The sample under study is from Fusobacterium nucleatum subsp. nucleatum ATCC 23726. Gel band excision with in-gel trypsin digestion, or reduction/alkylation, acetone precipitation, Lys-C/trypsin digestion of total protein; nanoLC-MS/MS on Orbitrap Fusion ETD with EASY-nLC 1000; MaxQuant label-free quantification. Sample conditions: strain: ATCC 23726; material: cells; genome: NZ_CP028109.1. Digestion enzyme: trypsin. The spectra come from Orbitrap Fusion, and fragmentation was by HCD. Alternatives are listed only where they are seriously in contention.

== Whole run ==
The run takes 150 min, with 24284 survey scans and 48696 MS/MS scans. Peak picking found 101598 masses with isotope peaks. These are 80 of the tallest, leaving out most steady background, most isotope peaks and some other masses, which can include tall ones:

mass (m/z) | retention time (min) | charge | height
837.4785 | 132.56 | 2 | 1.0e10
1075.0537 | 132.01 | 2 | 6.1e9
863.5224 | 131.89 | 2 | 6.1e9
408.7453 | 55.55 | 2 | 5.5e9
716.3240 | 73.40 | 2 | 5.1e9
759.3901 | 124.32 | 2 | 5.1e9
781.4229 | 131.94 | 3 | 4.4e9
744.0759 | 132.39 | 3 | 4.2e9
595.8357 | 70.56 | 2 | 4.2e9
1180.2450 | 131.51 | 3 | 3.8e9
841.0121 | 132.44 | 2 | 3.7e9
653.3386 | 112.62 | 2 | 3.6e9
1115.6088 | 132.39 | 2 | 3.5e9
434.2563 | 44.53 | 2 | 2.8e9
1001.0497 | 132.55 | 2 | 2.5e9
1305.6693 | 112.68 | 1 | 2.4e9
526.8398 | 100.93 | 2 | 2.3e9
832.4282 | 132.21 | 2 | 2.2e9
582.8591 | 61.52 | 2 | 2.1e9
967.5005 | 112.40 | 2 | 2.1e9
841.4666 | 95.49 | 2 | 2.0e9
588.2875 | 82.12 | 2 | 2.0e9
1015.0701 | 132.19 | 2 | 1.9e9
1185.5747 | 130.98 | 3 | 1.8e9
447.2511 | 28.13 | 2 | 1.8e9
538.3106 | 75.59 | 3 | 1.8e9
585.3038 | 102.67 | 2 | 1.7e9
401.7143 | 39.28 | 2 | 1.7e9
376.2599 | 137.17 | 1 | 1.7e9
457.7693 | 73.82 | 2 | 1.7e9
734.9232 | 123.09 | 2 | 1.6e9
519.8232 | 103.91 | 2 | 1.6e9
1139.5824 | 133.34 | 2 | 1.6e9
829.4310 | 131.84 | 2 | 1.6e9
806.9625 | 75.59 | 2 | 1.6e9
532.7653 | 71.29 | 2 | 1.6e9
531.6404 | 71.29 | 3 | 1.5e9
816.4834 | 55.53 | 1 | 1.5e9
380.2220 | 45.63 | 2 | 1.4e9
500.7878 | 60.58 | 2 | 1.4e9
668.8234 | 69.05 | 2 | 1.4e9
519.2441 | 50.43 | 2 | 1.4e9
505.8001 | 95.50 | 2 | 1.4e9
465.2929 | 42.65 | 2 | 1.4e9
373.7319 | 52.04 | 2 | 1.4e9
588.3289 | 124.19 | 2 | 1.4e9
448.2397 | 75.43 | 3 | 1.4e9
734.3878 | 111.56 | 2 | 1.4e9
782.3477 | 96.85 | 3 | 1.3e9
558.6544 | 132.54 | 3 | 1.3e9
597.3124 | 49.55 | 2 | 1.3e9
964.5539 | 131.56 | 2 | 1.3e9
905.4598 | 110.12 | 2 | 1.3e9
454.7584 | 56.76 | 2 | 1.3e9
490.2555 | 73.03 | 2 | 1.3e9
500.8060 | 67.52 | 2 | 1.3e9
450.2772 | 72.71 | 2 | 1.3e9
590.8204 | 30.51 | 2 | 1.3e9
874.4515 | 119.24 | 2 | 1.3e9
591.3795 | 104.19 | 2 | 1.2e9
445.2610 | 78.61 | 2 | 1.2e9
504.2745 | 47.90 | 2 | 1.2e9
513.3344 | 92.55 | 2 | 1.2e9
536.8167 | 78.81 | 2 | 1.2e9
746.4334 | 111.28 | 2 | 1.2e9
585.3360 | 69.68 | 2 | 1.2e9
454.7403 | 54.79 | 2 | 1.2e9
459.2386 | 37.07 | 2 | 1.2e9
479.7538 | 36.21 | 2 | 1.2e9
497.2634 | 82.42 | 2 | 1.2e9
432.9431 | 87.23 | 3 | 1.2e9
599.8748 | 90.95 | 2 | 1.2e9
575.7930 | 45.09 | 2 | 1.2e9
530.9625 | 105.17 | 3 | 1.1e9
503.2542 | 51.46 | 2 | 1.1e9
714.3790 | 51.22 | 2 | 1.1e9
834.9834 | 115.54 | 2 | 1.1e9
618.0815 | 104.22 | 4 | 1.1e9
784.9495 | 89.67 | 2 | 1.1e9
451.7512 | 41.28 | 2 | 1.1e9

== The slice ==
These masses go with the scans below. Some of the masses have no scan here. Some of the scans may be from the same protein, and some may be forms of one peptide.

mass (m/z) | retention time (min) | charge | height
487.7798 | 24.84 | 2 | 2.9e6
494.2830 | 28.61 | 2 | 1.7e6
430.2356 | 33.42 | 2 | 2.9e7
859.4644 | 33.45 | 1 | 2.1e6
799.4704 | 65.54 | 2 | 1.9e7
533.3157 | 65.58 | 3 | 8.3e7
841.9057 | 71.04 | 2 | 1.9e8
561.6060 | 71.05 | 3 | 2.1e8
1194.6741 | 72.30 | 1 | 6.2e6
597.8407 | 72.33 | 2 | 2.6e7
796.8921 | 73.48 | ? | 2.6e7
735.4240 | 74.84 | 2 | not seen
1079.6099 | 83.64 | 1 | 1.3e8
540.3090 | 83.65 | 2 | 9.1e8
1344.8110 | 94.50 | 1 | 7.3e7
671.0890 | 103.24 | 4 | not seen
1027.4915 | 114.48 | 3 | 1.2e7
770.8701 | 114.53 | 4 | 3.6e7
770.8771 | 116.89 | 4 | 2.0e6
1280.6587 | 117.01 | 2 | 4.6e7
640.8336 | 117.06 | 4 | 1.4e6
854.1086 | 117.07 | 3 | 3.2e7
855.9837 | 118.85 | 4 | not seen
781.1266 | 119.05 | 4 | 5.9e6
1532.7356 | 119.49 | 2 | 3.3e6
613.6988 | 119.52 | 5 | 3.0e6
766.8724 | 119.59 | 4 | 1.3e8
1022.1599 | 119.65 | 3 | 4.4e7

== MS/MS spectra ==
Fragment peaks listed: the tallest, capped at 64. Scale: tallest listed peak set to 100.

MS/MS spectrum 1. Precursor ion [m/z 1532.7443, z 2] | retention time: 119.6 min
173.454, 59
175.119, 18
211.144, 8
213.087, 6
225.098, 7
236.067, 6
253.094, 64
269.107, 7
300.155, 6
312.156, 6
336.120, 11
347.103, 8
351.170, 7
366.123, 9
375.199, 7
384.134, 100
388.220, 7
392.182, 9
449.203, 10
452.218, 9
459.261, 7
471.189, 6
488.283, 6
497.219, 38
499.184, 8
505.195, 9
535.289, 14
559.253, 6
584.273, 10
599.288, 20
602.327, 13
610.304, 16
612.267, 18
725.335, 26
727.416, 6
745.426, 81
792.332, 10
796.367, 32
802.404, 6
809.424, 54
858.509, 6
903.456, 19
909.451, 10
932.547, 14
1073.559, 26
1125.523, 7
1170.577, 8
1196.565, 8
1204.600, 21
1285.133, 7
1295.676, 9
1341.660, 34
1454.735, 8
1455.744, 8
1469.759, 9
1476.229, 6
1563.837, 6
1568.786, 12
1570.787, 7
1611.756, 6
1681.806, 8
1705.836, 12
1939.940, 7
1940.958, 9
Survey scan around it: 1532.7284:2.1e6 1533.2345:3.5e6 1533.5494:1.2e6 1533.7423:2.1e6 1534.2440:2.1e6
Interpretation: DHMILDALTDAYHNIHMGITAENIAER
Posterior probability: 90%
Annotated peaks: 175.119 is y1; 375.199 is y3; 488.283 is y4; 602.327 is y5; 802.404 is y7; 903.456 is y8; 1073.559 is y10; 1204.600 is y11; 1341.660 is y12; 1454.735 is y13; 1568.786 is y14; 1705.836 is y15; 1939.940 is y17; 1170.577 is y21++; 253.094 is b2; 384.134 is b3; 497.219 is b4; 610.304 is b5; 725.335 is b6; 796.367 is b7; 909.451 is b8; 1125.523 is b10; 1196.565 is b11; 366.123 is b3-H2O; 225.098 is a2; 269.107 is HM internal; 300.155 is LDA internal; 1455.744 is y13 iso1; 1940.958 is y17 iso1

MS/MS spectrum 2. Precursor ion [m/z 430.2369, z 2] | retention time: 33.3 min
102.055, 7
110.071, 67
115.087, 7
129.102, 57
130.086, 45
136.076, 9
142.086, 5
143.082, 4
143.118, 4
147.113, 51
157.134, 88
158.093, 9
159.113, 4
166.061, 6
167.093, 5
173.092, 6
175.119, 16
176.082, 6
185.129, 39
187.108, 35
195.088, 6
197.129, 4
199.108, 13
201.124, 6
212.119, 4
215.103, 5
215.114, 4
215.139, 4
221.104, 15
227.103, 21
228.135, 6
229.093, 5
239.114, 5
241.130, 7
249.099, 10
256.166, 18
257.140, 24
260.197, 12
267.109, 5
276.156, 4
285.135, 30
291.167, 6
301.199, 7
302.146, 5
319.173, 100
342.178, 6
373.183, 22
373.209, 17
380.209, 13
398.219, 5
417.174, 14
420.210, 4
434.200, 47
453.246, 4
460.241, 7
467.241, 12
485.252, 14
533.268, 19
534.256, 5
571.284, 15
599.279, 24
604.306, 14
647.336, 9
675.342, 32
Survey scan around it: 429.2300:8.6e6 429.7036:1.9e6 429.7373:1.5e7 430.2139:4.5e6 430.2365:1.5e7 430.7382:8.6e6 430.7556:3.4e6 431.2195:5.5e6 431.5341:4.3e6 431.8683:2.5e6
Interpretation: AIAAVDSGR
Posterior probability: 99%
Annotated peaks: 175.119 is y1; 319.173 is y3; 434.200 is y4; 533.268 is y5; 604.306 is y6; 675.342 is y7; 185.129 is b2; 256.166 is b3; 158.093 is y1-NH3; 215.114 is y2-NH3; 302.146 is y3-NH3; 417.174 is y4-NH3; 157.134 is a2

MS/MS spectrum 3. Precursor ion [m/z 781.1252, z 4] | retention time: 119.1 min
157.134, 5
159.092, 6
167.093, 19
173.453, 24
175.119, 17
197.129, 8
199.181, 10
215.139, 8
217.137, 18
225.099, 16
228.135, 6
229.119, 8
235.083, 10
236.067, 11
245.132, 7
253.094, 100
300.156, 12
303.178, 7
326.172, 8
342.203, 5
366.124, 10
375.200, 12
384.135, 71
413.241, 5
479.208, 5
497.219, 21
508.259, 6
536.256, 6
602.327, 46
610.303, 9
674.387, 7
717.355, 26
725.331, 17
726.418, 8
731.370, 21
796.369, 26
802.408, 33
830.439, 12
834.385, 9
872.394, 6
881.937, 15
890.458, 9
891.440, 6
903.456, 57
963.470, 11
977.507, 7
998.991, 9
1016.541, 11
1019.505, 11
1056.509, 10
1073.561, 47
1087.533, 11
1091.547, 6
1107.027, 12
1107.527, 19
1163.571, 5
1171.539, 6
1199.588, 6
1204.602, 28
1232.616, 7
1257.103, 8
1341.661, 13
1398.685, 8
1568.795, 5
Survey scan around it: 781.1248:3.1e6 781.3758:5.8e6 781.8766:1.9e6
Against scan 1, the neutral mass is about 57.00 Da heavier. The peaks in common include that scan's y3, y5, y7, y8, y10, y11, y12 and y14.
Interpretation: DHMILDALTDAYH[Carbamidomethyl]NIHMGITAENIAER
Posterior probability: 85%
Other possibilities: another sequence or form (15%)
Annotated peaks: 175.119 is y1; 375.200 is y3; 602.327 is y5; 731.370 is y6; 802.408 is y7; 903.456 is y8; 1016.541 is y9; 1073.561 is y10; 1204.602 is y11; 1341.661 is y12; 1568.795 is y14; 881.937 is y15++; 963.470 is y16++; 998.991 is y17++; 1056.509 is y18++; 1107.027 is y19++; 1163.571 is y20++; 253.094 is b2; 384.135 is b3; 497.219 is b4; 610.303 is b5; 725.331 is b6; 796.369 is b7; 834.385 is b14++; 235.083 is b2-H2O; 366.124 is b3-H2O; 479.208 is b4-H2O; 891.440 is b8-H2O; 1107.527 is b10-H2O; 225.099 is a2; 197.129 is LT-H2O internal; 215.139 is LT internal; 217.137 is MI-CO internal; 228.135 is NI internal; 229.119 is LD internal; 245.132 is MI internal; 300.156 is LDA internal; 342.203 is ILD internal; 413.241 is ILDA internal

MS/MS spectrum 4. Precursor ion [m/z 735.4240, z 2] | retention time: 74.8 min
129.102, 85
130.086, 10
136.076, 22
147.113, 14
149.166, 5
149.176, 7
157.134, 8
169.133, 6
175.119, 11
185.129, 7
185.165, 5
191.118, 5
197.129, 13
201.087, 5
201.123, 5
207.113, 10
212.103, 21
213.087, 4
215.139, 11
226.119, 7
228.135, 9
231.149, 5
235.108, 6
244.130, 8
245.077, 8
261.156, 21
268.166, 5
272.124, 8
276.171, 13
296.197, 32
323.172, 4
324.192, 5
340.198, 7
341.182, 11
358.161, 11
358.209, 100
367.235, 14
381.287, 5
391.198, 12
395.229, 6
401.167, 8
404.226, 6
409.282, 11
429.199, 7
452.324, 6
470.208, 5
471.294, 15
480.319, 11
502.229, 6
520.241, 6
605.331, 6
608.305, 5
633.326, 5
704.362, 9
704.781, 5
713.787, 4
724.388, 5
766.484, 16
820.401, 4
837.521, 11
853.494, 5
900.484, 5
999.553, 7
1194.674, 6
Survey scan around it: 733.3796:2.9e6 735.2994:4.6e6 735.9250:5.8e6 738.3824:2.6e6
Interpretation: FKDEIAPVVIPNK
Posterior probability: 99%
Annotated peaks: 147.113 is y1; 261.156 is y2; 358.209 is y3; 471.294 is y4; 766.484 is y7; 837.521 is y8; 1194.674 is y11; 276.171 is b2; 391.198 is b3; 520.241 is b4; 633.326 is b5; 704.362 is b6; 900.484 is b8; 999.553 is b9; 129.102 is y1-H2O; 130.086 is y1-NH3; 244.130 is y2-NH3; 340.198 is y3-H2O; 341.182 is y3-NH3; 502.229 is b4-H2O; 605.331 is a5; 268.166 is APV internal; 296.197 is PVV internal; 358.161 is DEI internal; 367.235 is APVV internal; 409.282 is PVVI internal; 429.199 is DEIA internal

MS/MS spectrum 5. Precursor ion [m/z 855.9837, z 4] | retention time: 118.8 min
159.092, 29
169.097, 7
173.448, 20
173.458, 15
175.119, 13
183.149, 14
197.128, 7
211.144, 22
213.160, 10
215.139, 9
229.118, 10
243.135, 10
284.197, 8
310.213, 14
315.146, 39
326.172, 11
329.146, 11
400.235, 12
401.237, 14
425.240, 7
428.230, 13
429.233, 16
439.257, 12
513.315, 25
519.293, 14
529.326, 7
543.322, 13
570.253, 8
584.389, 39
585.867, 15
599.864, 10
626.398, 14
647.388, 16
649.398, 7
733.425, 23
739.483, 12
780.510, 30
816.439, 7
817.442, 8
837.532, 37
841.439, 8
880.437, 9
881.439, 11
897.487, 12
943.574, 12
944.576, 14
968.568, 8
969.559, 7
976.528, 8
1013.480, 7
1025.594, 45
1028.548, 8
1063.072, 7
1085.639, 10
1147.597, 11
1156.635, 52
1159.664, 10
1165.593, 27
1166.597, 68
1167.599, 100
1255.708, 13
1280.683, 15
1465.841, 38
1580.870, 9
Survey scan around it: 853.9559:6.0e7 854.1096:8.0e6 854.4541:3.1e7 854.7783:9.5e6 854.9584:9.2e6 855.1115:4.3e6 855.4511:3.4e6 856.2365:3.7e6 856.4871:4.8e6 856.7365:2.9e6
Interpretation: KYNLKPLVEIVATGTGGVDPLVMGMGPVPAIRK
Posterior probability: 99%
Annotated peaks: 584.389 is y5; 780.510 is y7; 837.532 is y8; 968.568 is y9; 1025.594 is y10; 1156.635 is y11; 1255.708 is y12; 1465.841 is y14; 733.425 is y14++; 1580.870 is y15; 897.487 is y18++; 976.528 is y20++; 519.293 is b4; 647.388 is b5; 1085.639 is b9; 543.322 is b9++; 599.864 is b10++; 649.398 is b11++; 284.197 is IVA internal; 310.213 is PLV internal; 326.172 is DPL internal; 329.146 is GGVD internal; 425.240 is VDPL internal; 439.257 is PLVE internal

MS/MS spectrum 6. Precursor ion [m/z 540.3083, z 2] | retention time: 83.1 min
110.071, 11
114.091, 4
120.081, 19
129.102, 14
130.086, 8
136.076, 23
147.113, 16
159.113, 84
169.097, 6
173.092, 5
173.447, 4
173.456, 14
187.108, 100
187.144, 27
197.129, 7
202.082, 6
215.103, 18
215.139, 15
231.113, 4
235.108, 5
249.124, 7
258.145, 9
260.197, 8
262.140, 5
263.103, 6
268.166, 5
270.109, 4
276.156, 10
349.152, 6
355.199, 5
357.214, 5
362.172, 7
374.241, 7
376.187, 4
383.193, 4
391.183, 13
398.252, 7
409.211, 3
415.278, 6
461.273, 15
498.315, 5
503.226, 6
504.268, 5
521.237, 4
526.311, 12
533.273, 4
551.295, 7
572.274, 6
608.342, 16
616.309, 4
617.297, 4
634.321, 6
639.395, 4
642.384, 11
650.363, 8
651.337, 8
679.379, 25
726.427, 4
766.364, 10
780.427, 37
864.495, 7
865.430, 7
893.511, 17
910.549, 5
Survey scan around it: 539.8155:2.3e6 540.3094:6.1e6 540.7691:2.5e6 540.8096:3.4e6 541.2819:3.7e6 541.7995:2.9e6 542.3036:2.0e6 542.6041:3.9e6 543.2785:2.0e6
Interpretation: SVITAFSNIK
Posterior probability: 99%
Annotated peaks: 147.113 is y1; 260.197 is y2; 374.241 is y3; 461.273 is y4; 608.342 is y5; 679.379 is y6; 780.427 is y7; 893.511 is y8; 187.108 is b2; 129.102 is y1-H2O; 130.086 is y1-NH3; 357.214 is y3-NH3; 169.097 is b2-H2O; 159.113 is a2; 173.092 is TA internal; 187.144 is IT-CO internal; 197.129 is IT-H2O internal; 202.082 is SN internal; 215.139 is IT internal; 235.108 is FS internal; 349.152 is FSN internal; 120.081 is F immonium

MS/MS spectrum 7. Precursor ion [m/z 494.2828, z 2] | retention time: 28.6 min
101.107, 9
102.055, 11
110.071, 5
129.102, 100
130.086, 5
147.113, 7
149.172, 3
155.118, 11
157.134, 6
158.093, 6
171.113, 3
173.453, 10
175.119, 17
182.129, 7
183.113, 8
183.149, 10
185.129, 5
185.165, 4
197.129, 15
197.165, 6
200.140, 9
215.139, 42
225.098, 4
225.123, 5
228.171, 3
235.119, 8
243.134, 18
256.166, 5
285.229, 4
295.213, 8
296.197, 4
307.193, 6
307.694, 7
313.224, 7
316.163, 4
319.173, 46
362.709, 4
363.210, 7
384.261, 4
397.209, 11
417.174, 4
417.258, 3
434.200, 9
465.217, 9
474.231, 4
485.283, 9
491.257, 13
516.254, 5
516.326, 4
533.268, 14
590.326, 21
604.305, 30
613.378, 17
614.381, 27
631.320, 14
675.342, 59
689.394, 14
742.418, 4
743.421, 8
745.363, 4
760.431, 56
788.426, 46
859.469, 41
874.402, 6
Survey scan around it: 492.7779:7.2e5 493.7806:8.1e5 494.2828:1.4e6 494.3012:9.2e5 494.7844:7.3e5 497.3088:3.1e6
Compared with scan 2, this peptide measures about 128.09 Da heavier. Recurring here: scan 2's y1, y3, y4, y5, y6 and y7. Moved by the same mass: that scan's b2 to 313.224 (b3 here), b3 to 384.261 (b4 here).
Interpretation: KAIAAVDSGR
Posterior probability: 99%
Annotated peaks: 175.119 is y1; 319.173 is y3; 434.200 is y4; 533.268 is y5; 604.305 is y6; 675.342 is y7; 788.426 is y8; 859.469 is y9; 200.140 is b2; 313.224 is b3; 384.261 is b4; 158.093 is y1-NH3; 417.174 is y4-NH3; 182.129 is b2-H2O; 183.113 is b2-NH3; 295.213 is b3-H2O; 296.197 is b3-NH3; 101.107 is a1; 285.229 is a3; 485.283 is precursor-H2O++; 256.166 is AIA internal
Likely also present: ELEPVNRK, charge 2, m/z 492.78; its peaks: 147.113 is y1; 243.134 is b2; 417.258 is y3; 516.326 is y4; 613.378 is y5; 742.418 is y6

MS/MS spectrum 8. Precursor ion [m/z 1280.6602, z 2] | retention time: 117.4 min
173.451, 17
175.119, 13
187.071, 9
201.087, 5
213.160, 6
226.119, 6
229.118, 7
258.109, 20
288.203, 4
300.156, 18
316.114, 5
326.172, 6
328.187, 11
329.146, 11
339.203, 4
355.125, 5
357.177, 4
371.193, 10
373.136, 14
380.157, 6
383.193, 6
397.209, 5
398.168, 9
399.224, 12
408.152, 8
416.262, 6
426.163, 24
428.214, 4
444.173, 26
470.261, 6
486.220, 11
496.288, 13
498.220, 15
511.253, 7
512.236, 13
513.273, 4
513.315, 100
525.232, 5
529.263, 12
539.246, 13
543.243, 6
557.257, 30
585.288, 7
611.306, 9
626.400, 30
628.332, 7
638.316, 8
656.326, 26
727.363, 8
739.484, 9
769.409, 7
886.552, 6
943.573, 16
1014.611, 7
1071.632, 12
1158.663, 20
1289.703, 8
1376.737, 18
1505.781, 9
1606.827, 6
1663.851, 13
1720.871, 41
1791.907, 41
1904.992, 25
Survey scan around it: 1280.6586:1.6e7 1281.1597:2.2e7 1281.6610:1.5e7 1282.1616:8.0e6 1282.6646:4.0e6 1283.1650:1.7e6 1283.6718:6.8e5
Interpretation: AGEADLVIAGGTESMSGAGFILPGAIR
Posterior probability: 99%
Annotated peaks: 175.119 is y1; 288.203 is y2; 416.262 is y4; 513.315 is y5; 626.400 is y6; 739.484 is y7; 886.552 is y8; 943.573 is y9; 1014.611 is y10; 1071.632 is y11; 1158.663 is y12; 1289.703 is y13; 1376.737 is y14; 1505.781 is y15; 1606.827 is y16; 1663.851 is y17; 1720.871 is y18; 1791.907 is y19; 1904.992 is y20; 258.109 is b3; 329.146 is b4; 444.173 is b5; 557.257 is b6; 656.326 is b7; 769.409 is b8; 496.288 is y5-NH3; 426.163 is b5-H2O; 539.246 is b6-H2O; 638.316 is b7-H2O; 529.263 is a6; 628.332 is a7; 187.071 is GE internal; 201.087 is EA internal; 213.160 is LV internal; 226.119 is PGA internal; 229.118 is DL internal; 300.156 is ADL internal; 316.114 is EAD internal; 328.187 is DLV internal; 339.203 is LPGA internal; 373.136 is GEAD internal; 399.224 is ADLV internal

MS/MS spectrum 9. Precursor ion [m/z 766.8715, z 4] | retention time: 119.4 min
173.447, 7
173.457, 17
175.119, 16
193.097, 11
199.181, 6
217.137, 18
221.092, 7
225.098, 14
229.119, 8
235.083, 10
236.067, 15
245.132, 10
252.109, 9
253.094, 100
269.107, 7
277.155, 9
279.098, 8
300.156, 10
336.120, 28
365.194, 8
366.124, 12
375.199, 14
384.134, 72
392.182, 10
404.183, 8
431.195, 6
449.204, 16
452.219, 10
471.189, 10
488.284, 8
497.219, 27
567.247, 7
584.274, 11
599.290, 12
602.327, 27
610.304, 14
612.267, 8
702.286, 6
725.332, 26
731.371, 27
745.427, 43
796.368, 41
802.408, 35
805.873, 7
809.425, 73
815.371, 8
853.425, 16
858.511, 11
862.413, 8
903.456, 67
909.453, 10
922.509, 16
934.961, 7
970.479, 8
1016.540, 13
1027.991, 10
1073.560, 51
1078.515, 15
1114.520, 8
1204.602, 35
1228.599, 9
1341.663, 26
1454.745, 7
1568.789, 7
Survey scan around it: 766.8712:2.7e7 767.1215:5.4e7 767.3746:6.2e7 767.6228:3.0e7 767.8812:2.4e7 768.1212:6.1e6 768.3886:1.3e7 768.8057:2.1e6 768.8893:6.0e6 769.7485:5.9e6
The same neutral mass as scan 1, at another charge and at about the same time. Recurring here: that scan's y5, y7, y8, y10, y11, y12, y13 and y14.
Interpretation: DHMILDALTDAYHNIHMGITAENIAER
Posterior probability: 99%
Annotated peaks: 175.119 is y1; 375.199 is y3; 488.284 is y4; 602.327 is y5; 731.371 is y6; 802.408 is y7; 903.456 is y8; 1016.540 is y9; 1073.560 is y10; 1204.602 is y11; 1341.663 is y12; 1454.745 is y13; 1568.789 is y14; 853.425 is y15++; 934.961 is y16++; 970.479 is y17++; 1027.991 is y18++; 1078.515 is y19++; 253.094 is b2; 384.134 is b3; 497.219 is b4; 610.304 is b5; 725.332 is b6; 796.368 is b7; 909.453 is b8; 805.873 is b14++; 862.413 is b15++; 235.083 is b2-H2O; 366.124 is b3-H2O; 225.098 is a2; 217.137 is MI-CO internal; 229.119 is LD internal; 245.132 is MI internal; 252.109 is HN internal; 269.107 is HM internal; 300.156 is LDA internal; 365.194 is HNI internal

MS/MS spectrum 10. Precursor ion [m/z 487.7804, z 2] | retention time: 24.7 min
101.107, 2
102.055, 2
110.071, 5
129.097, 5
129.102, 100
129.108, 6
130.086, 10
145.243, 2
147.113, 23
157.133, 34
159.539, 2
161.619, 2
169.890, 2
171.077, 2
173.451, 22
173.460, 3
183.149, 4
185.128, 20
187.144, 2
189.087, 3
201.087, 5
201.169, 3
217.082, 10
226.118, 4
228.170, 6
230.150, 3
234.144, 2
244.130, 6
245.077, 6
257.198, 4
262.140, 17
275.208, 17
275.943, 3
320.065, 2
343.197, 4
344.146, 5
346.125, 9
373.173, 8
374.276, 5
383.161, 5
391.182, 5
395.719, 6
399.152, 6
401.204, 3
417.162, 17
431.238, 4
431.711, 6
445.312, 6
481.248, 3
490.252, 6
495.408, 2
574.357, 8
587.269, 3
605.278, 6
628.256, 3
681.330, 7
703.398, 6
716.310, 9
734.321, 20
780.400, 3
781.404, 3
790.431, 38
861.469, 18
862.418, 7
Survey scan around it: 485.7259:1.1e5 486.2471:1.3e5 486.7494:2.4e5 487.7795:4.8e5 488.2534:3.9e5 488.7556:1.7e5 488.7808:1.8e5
Interpretation: LASEEAVKK
Posterior probability: 99%
Annotated peaks: 147.113 is y1; 275.208 is y2; 374.276 is y3; 445.312 is y4; 574.357 is y5; 703.398 is y6; 790.431 is y7; 395.719 is y7++; 861.469 is y8; 431.238 is y8++; 185.128 is b2; 401.204 is b4; 129.102 is y1-H2O; 130.086 is y1-NH3; 257.198 is y2-H2O; 343.197 is y6-H2O++; 157.133 is a2; 346.125 is SEE internal; 417.162 is ASEE internal; 101.107 is K immonium; 102.055 is E immonium

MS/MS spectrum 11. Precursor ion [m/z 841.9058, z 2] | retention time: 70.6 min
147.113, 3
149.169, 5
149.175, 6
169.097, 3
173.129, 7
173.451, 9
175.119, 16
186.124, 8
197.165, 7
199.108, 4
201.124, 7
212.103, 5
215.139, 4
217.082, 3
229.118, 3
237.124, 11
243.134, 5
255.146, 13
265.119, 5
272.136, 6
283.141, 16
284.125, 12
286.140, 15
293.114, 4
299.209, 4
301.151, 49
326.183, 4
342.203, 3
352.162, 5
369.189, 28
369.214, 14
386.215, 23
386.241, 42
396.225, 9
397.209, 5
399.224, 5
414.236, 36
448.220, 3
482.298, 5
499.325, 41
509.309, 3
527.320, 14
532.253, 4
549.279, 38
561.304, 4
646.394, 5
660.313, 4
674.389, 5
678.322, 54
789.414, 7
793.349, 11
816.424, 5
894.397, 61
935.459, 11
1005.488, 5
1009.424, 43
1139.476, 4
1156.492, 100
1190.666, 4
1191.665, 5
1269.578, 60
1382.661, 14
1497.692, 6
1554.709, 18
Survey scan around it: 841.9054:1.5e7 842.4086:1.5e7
Interpretation: KGDIIFDTDEYPNR
Posterior probability: 99%
Annotated peaks: 175.119 is y1; 386.215 is y3; 549.279 is y4; 678.322 is y5; 793.349 is y6; 894.397 is y7; 1009.424 is y8; 1156.492 is y9; 1269.578 is y10; 1382.661 is y11; 1497.692 is y12; 1554.709 is y13; 186.124 is b2; 301.151 is b3; 414.236 is b4; 527.320 is b5; 674.389 is b6; 789.414 is b7; 1005.488 is b9; 272.136 is y2-NH3; 369.189 is y3-NH3; 532.253 is y4-NH3; 660.313 is y5-H2O; 1139.476 is y9-NH3; 169.097 is b2-NH3; 283.141 is b3-H2O; 284.125 is b3-NH3; 396.225 is b4-H2O; 397.209 is b4-NH3; 509.309 is b5-H2O; 386.241 is a4; 499.325 is a5; 646.394 is a6; 201.124 is DI-CO internal; 212.103 is PN internal; 217.082 is DT internal; 229.118 is DI internal; 265.119 is EY-CO internal; 286.140 is GDI internal; 293.114 is EY internal; 342.203 is DII internal; 399.224 is GDII internal

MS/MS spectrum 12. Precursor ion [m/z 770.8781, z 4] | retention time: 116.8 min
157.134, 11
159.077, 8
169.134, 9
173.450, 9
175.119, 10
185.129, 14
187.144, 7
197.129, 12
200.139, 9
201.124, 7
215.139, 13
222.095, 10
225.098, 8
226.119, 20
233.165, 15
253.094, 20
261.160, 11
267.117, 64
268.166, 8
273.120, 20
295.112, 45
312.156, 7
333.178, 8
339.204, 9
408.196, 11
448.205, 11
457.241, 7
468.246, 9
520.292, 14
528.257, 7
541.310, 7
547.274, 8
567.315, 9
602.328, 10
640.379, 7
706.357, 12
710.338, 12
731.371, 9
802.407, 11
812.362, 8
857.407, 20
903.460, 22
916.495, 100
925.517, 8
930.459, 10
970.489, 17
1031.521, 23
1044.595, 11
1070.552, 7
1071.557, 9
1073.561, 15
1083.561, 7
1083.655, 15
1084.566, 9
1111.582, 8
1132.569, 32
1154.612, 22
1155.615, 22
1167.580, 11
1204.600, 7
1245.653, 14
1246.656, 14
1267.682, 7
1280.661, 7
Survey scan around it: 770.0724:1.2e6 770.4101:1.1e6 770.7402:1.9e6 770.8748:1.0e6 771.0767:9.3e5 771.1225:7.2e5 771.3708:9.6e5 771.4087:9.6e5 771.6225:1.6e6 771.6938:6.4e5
Compared with scan 1, the neutral mass is about 16.01 Da heavier. Shared peaks include that scan's b2, y1, y5, y7, y8, y10 and y11. Moved by the same mass: scan 1's b7 to 812.362.
Interpretation: DHM[Oxidation]ILDALTDAYHNIHMGITAENIAER
Posterior probability: 90%
Annotated peaks: 175.119 is y1; 602.328 is y5; 731.371 is y6; 802.407 is y7; 903.460 is y8; 1073.561 is y10; 1204.600 is y11; 253.094 is b2; 812.362 is b7; 225.098 is a2

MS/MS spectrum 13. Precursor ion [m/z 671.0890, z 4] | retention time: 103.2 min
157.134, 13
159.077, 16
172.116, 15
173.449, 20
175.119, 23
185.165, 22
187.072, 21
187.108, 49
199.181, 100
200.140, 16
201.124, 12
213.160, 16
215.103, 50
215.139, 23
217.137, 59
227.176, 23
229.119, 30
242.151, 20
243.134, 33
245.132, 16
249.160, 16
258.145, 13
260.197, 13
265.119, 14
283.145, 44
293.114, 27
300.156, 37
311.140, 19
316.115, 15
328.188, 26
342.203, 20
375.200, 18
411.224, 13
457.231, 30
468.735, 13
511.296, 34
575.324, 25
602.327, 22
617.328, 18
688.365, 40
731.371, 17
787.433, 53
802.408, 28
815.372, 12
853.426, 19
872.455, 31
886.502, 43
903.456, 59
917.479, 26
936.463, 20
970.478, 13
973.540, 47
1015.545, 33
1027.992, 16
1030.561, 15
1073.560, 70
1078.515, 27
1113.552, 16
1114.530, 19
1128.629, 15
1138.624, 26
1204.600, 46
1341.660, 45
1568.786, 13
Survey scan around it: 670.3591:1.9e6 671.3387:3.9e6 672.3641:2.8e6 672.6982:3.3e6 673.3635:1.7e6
Compared with scan 9, the neutral mass is about 383.13 Da lighter. Shared peaks include that scan's y10, y11, y12, y14, y15++, y17++, y18++ and y19++. Moved by the same mass: scan 9's b5 to 227.176 (b2 here), b6 to 342.203 (b3 here).
Interpretation: ILDALTDAYHNIHMGITAENIAER
Posterior probability: 99%
Annotated peaks: 175.119 is y1; 375.200 is y3; 602.327 is y5; 731.371 is y6; 802.408 is y7; 903.456 is y8; 1073.560 is y10; 1204.600 is y11; 1341.660 is y12; 1568.786 is y14; 853.426 is y15++; 970.478 is y17++; 1027.992 is y18++; 1078.515 is y19++; 227.176 is b2; 342.203 is b3; 1113.552 is b10; 199.181 is a2; 300.156 is LDA internal

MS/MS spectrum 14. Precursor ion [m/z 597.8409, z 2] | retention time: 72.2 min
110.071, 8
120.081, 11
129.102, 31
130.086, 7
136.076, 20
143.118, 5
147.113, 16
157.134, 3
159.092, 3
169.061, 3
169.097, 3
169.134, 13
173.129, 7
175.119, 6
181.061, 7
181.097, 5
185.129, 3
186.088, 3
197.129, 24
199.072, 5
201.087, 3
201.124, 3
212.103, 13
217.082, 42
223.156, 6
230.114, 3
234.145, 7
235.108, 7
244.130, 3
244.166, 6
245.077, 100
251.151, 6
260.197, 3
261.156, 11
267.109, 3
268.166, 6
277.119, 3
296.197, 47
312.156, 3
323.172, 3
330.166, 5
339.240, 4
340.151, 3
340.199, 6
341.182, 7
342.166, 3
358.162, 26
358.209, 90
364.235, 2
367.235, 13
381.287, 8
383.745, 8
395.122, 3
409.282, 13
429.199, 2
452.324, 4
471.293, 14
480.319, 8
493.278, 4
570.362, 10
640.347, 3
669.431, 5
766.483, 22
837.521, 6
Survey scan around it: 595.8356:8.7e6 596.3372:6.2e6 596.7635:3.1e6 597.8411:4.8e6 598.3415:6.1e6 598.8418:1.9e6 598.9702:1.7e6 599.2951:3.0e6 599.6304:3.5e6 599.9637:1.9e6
Relative to scan 4, this peptide measures about 275.17 Da lighter. Recurring here: scan 4's y1, y2, y3, y4, y7 and y8. Shifted by that mass: scan 4's b4 to 245.077 (b2 here), b5 to 358.162 (b3 here), b6 to 429.199 (b4 here).
Interpretation: DEIAPVVIPNK
Posterior probability: 99%
Annotated peaks: 147.113 is y1; 261.156 is y2; 358.209 is y3; 471.293 is y4; 570.362 is y5; 669.431 is y6; 766.483 is y7; 383.745 is y7++; 837.521 is y8; 245.077 is b2; 358.162 is b3; 429.199 is b4; 129.102 is y1-H2O; 130.086 is y1-NH3; 244.130 is y2-NH3; 340.199 is y3-H2O; 341.182 is y3-NH3; 340.151 is b3-H2O; 217.082 is a2; 330.166 is a3; 157.134 is IA-CO internal; 169.097 is AP internal; 169.134 is PV-CO internal; 185.129 is IA internal; 197.129 is PV internal; 212.103 is PN internal; 268.166 is APV internal; 296.197 is PVV internal; 367.235 is APVV internal; 409.282 is PVVI internal

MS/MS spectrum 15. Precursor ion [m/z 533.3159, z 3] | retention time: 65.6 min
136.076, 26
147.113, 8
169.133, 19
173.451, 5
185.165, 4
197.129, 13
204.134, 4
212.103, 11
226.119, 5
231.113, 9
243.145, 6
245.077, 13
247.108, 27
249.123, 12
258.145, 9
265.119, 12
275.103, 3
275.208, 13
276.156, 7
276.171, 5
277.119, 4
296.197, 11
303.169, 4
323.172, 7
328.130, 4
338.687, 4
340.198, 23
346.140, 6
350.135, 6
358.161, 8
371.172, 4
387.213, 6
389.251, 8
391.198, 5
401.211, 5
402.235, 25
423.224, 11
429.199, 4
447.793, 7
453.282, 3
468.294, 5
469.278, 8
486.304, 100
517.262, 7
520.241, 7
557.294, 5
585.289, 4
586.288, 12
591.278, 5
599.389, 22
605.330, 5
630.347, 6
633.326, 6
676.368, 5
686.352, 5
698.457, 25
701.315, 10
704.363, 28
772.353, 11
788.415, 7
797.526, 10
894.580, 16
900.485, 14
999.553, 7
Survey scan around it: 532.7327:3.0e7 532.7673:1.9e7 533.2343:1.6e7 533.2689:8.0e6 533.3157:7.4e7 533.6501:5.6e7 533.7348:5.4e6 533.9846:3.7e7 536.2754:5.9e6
Relative to scan 4, this peptide measures about 128.09 Da heavier. The peaks in common include scan 4's b2, b3, b4, b5, b6, b8, b9 and y1. Shifted by that mass: scan 4's y2 to 389.251 (y3 here), y3 to 486.304 (y4 here), y4 to 599.389 (y5 here), y7 to 894.580 (y8 here).
Interpretation: FKDEIAPVVIPNKK
Posterior probability: 99%
Annotated peaks: 147.113 is y1; 275.208 is y2; 389.251 is y3; 486.304 is y4; 599.389 is y5; 698.457 is y6; 797.526 is y7; 894.580 is y8; 447.793 is y8++; 276.171 is b2; 391.198 is b3; 520.241 is b4; 633.326 is b5; 704.363 is b6; 401.211 is b7++; 900.485 is b8; 999.553 is b9; 468.294 is y4-H2O; 469.278 is y4-NH3; 686.352 is b6-H2O; 605.330 is a5; 676.368 is a6; 169.133 is PV-CO internal; 197.129 is PV internal; 212.103 is PN internal; 243.145 is NK internal; 245.077 is DE internal; 296.197 is PVV internal; 340.198 is PNK internal; 358.161 is DEI internal; 429.199 is DEIA internal; 453.282 is IPNK internal
Likely also present: EFSALDPTGK, charge 2, m/z 532.77; its peaks: 204.134 is y2; 277.119 is b2; 402.235 is y4; 517.262 is y5; 630.347 is y6; 788.415 is y8

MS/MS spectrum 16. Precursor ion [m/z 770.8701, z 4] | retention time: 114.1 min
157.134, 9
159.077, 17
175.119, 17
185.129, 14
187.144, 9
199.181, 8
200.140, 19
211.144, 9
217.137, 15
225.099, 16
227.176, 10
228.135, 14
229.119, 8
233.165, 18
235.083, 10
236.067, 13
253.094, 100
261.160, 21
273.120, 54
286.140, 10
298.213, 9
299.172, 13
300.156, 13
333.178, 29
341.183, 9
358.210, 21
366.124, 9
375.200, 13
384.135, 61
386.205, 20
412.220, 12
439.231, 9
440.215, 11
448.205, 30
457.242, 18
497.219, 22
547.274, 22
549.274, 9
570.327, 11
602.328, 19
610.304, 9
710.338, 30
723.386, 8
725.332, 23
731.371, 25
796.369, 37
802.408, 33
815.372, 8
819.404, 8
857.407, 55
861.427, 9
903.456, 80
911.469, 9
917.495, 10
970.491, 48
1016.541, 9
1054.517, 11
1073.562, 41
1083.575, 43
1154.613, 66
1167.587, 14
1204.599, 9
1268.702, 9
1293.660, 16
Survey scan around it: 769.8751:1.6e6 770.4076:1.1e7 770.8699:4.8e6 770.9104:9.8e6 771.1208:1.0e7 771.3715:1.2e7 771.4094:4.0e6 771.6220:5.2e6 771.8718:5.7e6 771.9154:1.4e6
Same precursor as scan 12, but 3 min earlier. A modification may sit on another residue here, which would move the fragments between the two sites. Recurring here: scan 12's b2, y1, y5, y6, y7, y8 and y10.
Interpretation: DHMILDALTDAYHNIHM[Oxidation]GITAENIAER
Posterior probability: 98%
Annotated peaks: 175.119 is y1; 375.200 is y3; 602.328 is y5; 731.371 is y6; 802.408 is y7; 903.456 is y8; 1016.541 is y9; 1073.562 is y10; 861.427 is y15++; 253.094 is b2; 384.135 is b3; 497.219 is b4; 610.304 is b5; 725.332 is b6; 796.369 is b7; 1293.660 is y12-CH4SO; 235.083 is b2-H2O; 366.124 is b3-H2O; 225.099 is a2; 299.172 is NIA internal; 300.156 is LDA internal

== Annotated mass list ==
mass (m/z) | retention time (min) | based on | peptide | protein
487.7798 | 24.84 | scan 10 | LASEEAVKK | atoB
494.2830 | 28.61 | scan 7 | KAIAAVDSGR | atoB
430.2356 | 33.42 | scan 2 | AIAAVDSGR | atoB
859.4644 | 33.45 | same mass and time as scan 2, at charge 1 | AIAAVDSGR | atoB
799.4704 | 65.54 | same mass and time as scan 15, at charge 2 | FKDEIAPVVIPNKK | atoB
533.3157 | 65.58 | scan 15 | FKDEIAPVVIPNKK | atoB
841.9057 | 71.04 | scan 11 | KGDIIFDTDEYPNR | atoB
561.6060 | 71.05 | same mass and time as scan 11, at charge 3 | KGDIIFDTDEYPNR | atoB
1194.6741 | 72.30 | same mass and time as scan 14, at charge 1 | DEIAPVVIPNK | atoB
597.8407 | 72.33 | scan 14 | DEIAPVVIPNK | atoB
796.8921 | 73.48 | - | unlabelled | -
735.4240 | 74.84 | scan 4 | FKDEIAPVVIPNK | atoB
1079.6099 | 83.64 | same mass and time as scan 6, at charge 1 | SVITAFSNIK | atoB
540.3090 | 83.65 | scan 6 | SVITAFSNIK | atoB
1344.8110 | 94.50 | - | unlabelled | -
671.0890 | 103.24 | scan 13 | ILDALTDAYHNIHMGITAENIAER | atoB
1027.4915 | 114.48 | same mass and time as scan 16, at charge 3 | DHMILDALTDAYHNIHM[Oxidation]GITAENIAER | atoB
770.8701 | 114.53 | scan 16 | DHMILDALTDAYHNIHM[Oxidation]GITAENIAER | atoB
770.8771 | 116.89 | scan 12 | DHM[Oxidation]ILDALTDAYHNIHMGITAENIAER | atoB
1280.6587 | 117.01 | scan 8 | AGEADLVIAGGTESMSGAGFILPGAIR | atoB
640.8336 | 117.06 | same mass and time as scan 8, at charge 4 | AGEADLVIAGGTESMSGAGFILPGAIR | atoB
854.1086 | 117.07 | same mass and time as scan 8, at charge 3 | AGEADLVIAGGTESMSGAGFILPGAIR | atoB
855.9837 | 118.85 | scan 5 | KYNLKPLVEIVATGTGGVDPLVMGMGPVPAIRK | atoB
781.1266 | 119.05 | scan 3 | DHMILDALTDAYH[Carbamidomethyl]NIHMGITAENIAER | atoB
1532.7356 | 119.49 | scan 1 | DHMILDALTDAYHNIHMGITAENIAER | atoB
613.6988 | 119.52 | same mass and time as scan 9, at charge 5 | DHMILDALTDAYHNIHMGITAENIAER | atoB
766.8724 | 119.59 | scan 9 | DHMILDALTDAYHNIHMGITAENIAER | atoB
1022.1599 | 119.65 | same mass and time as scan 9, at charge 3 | DHMILDALTDAYHNIHMGITAENIAER | atoB

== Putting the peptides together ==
- Scans 1, 2, 3, 4, 5, 6, 7, 8, 9, 10, 11, 12, 13, 14, 15 and 16: 12 peptides of Acetyl-CoA C-acetyltransferase (atoB, D5RE94). These scans cover residues 94-130, 142-168, 186-222 and 259-299 of its 402 residues.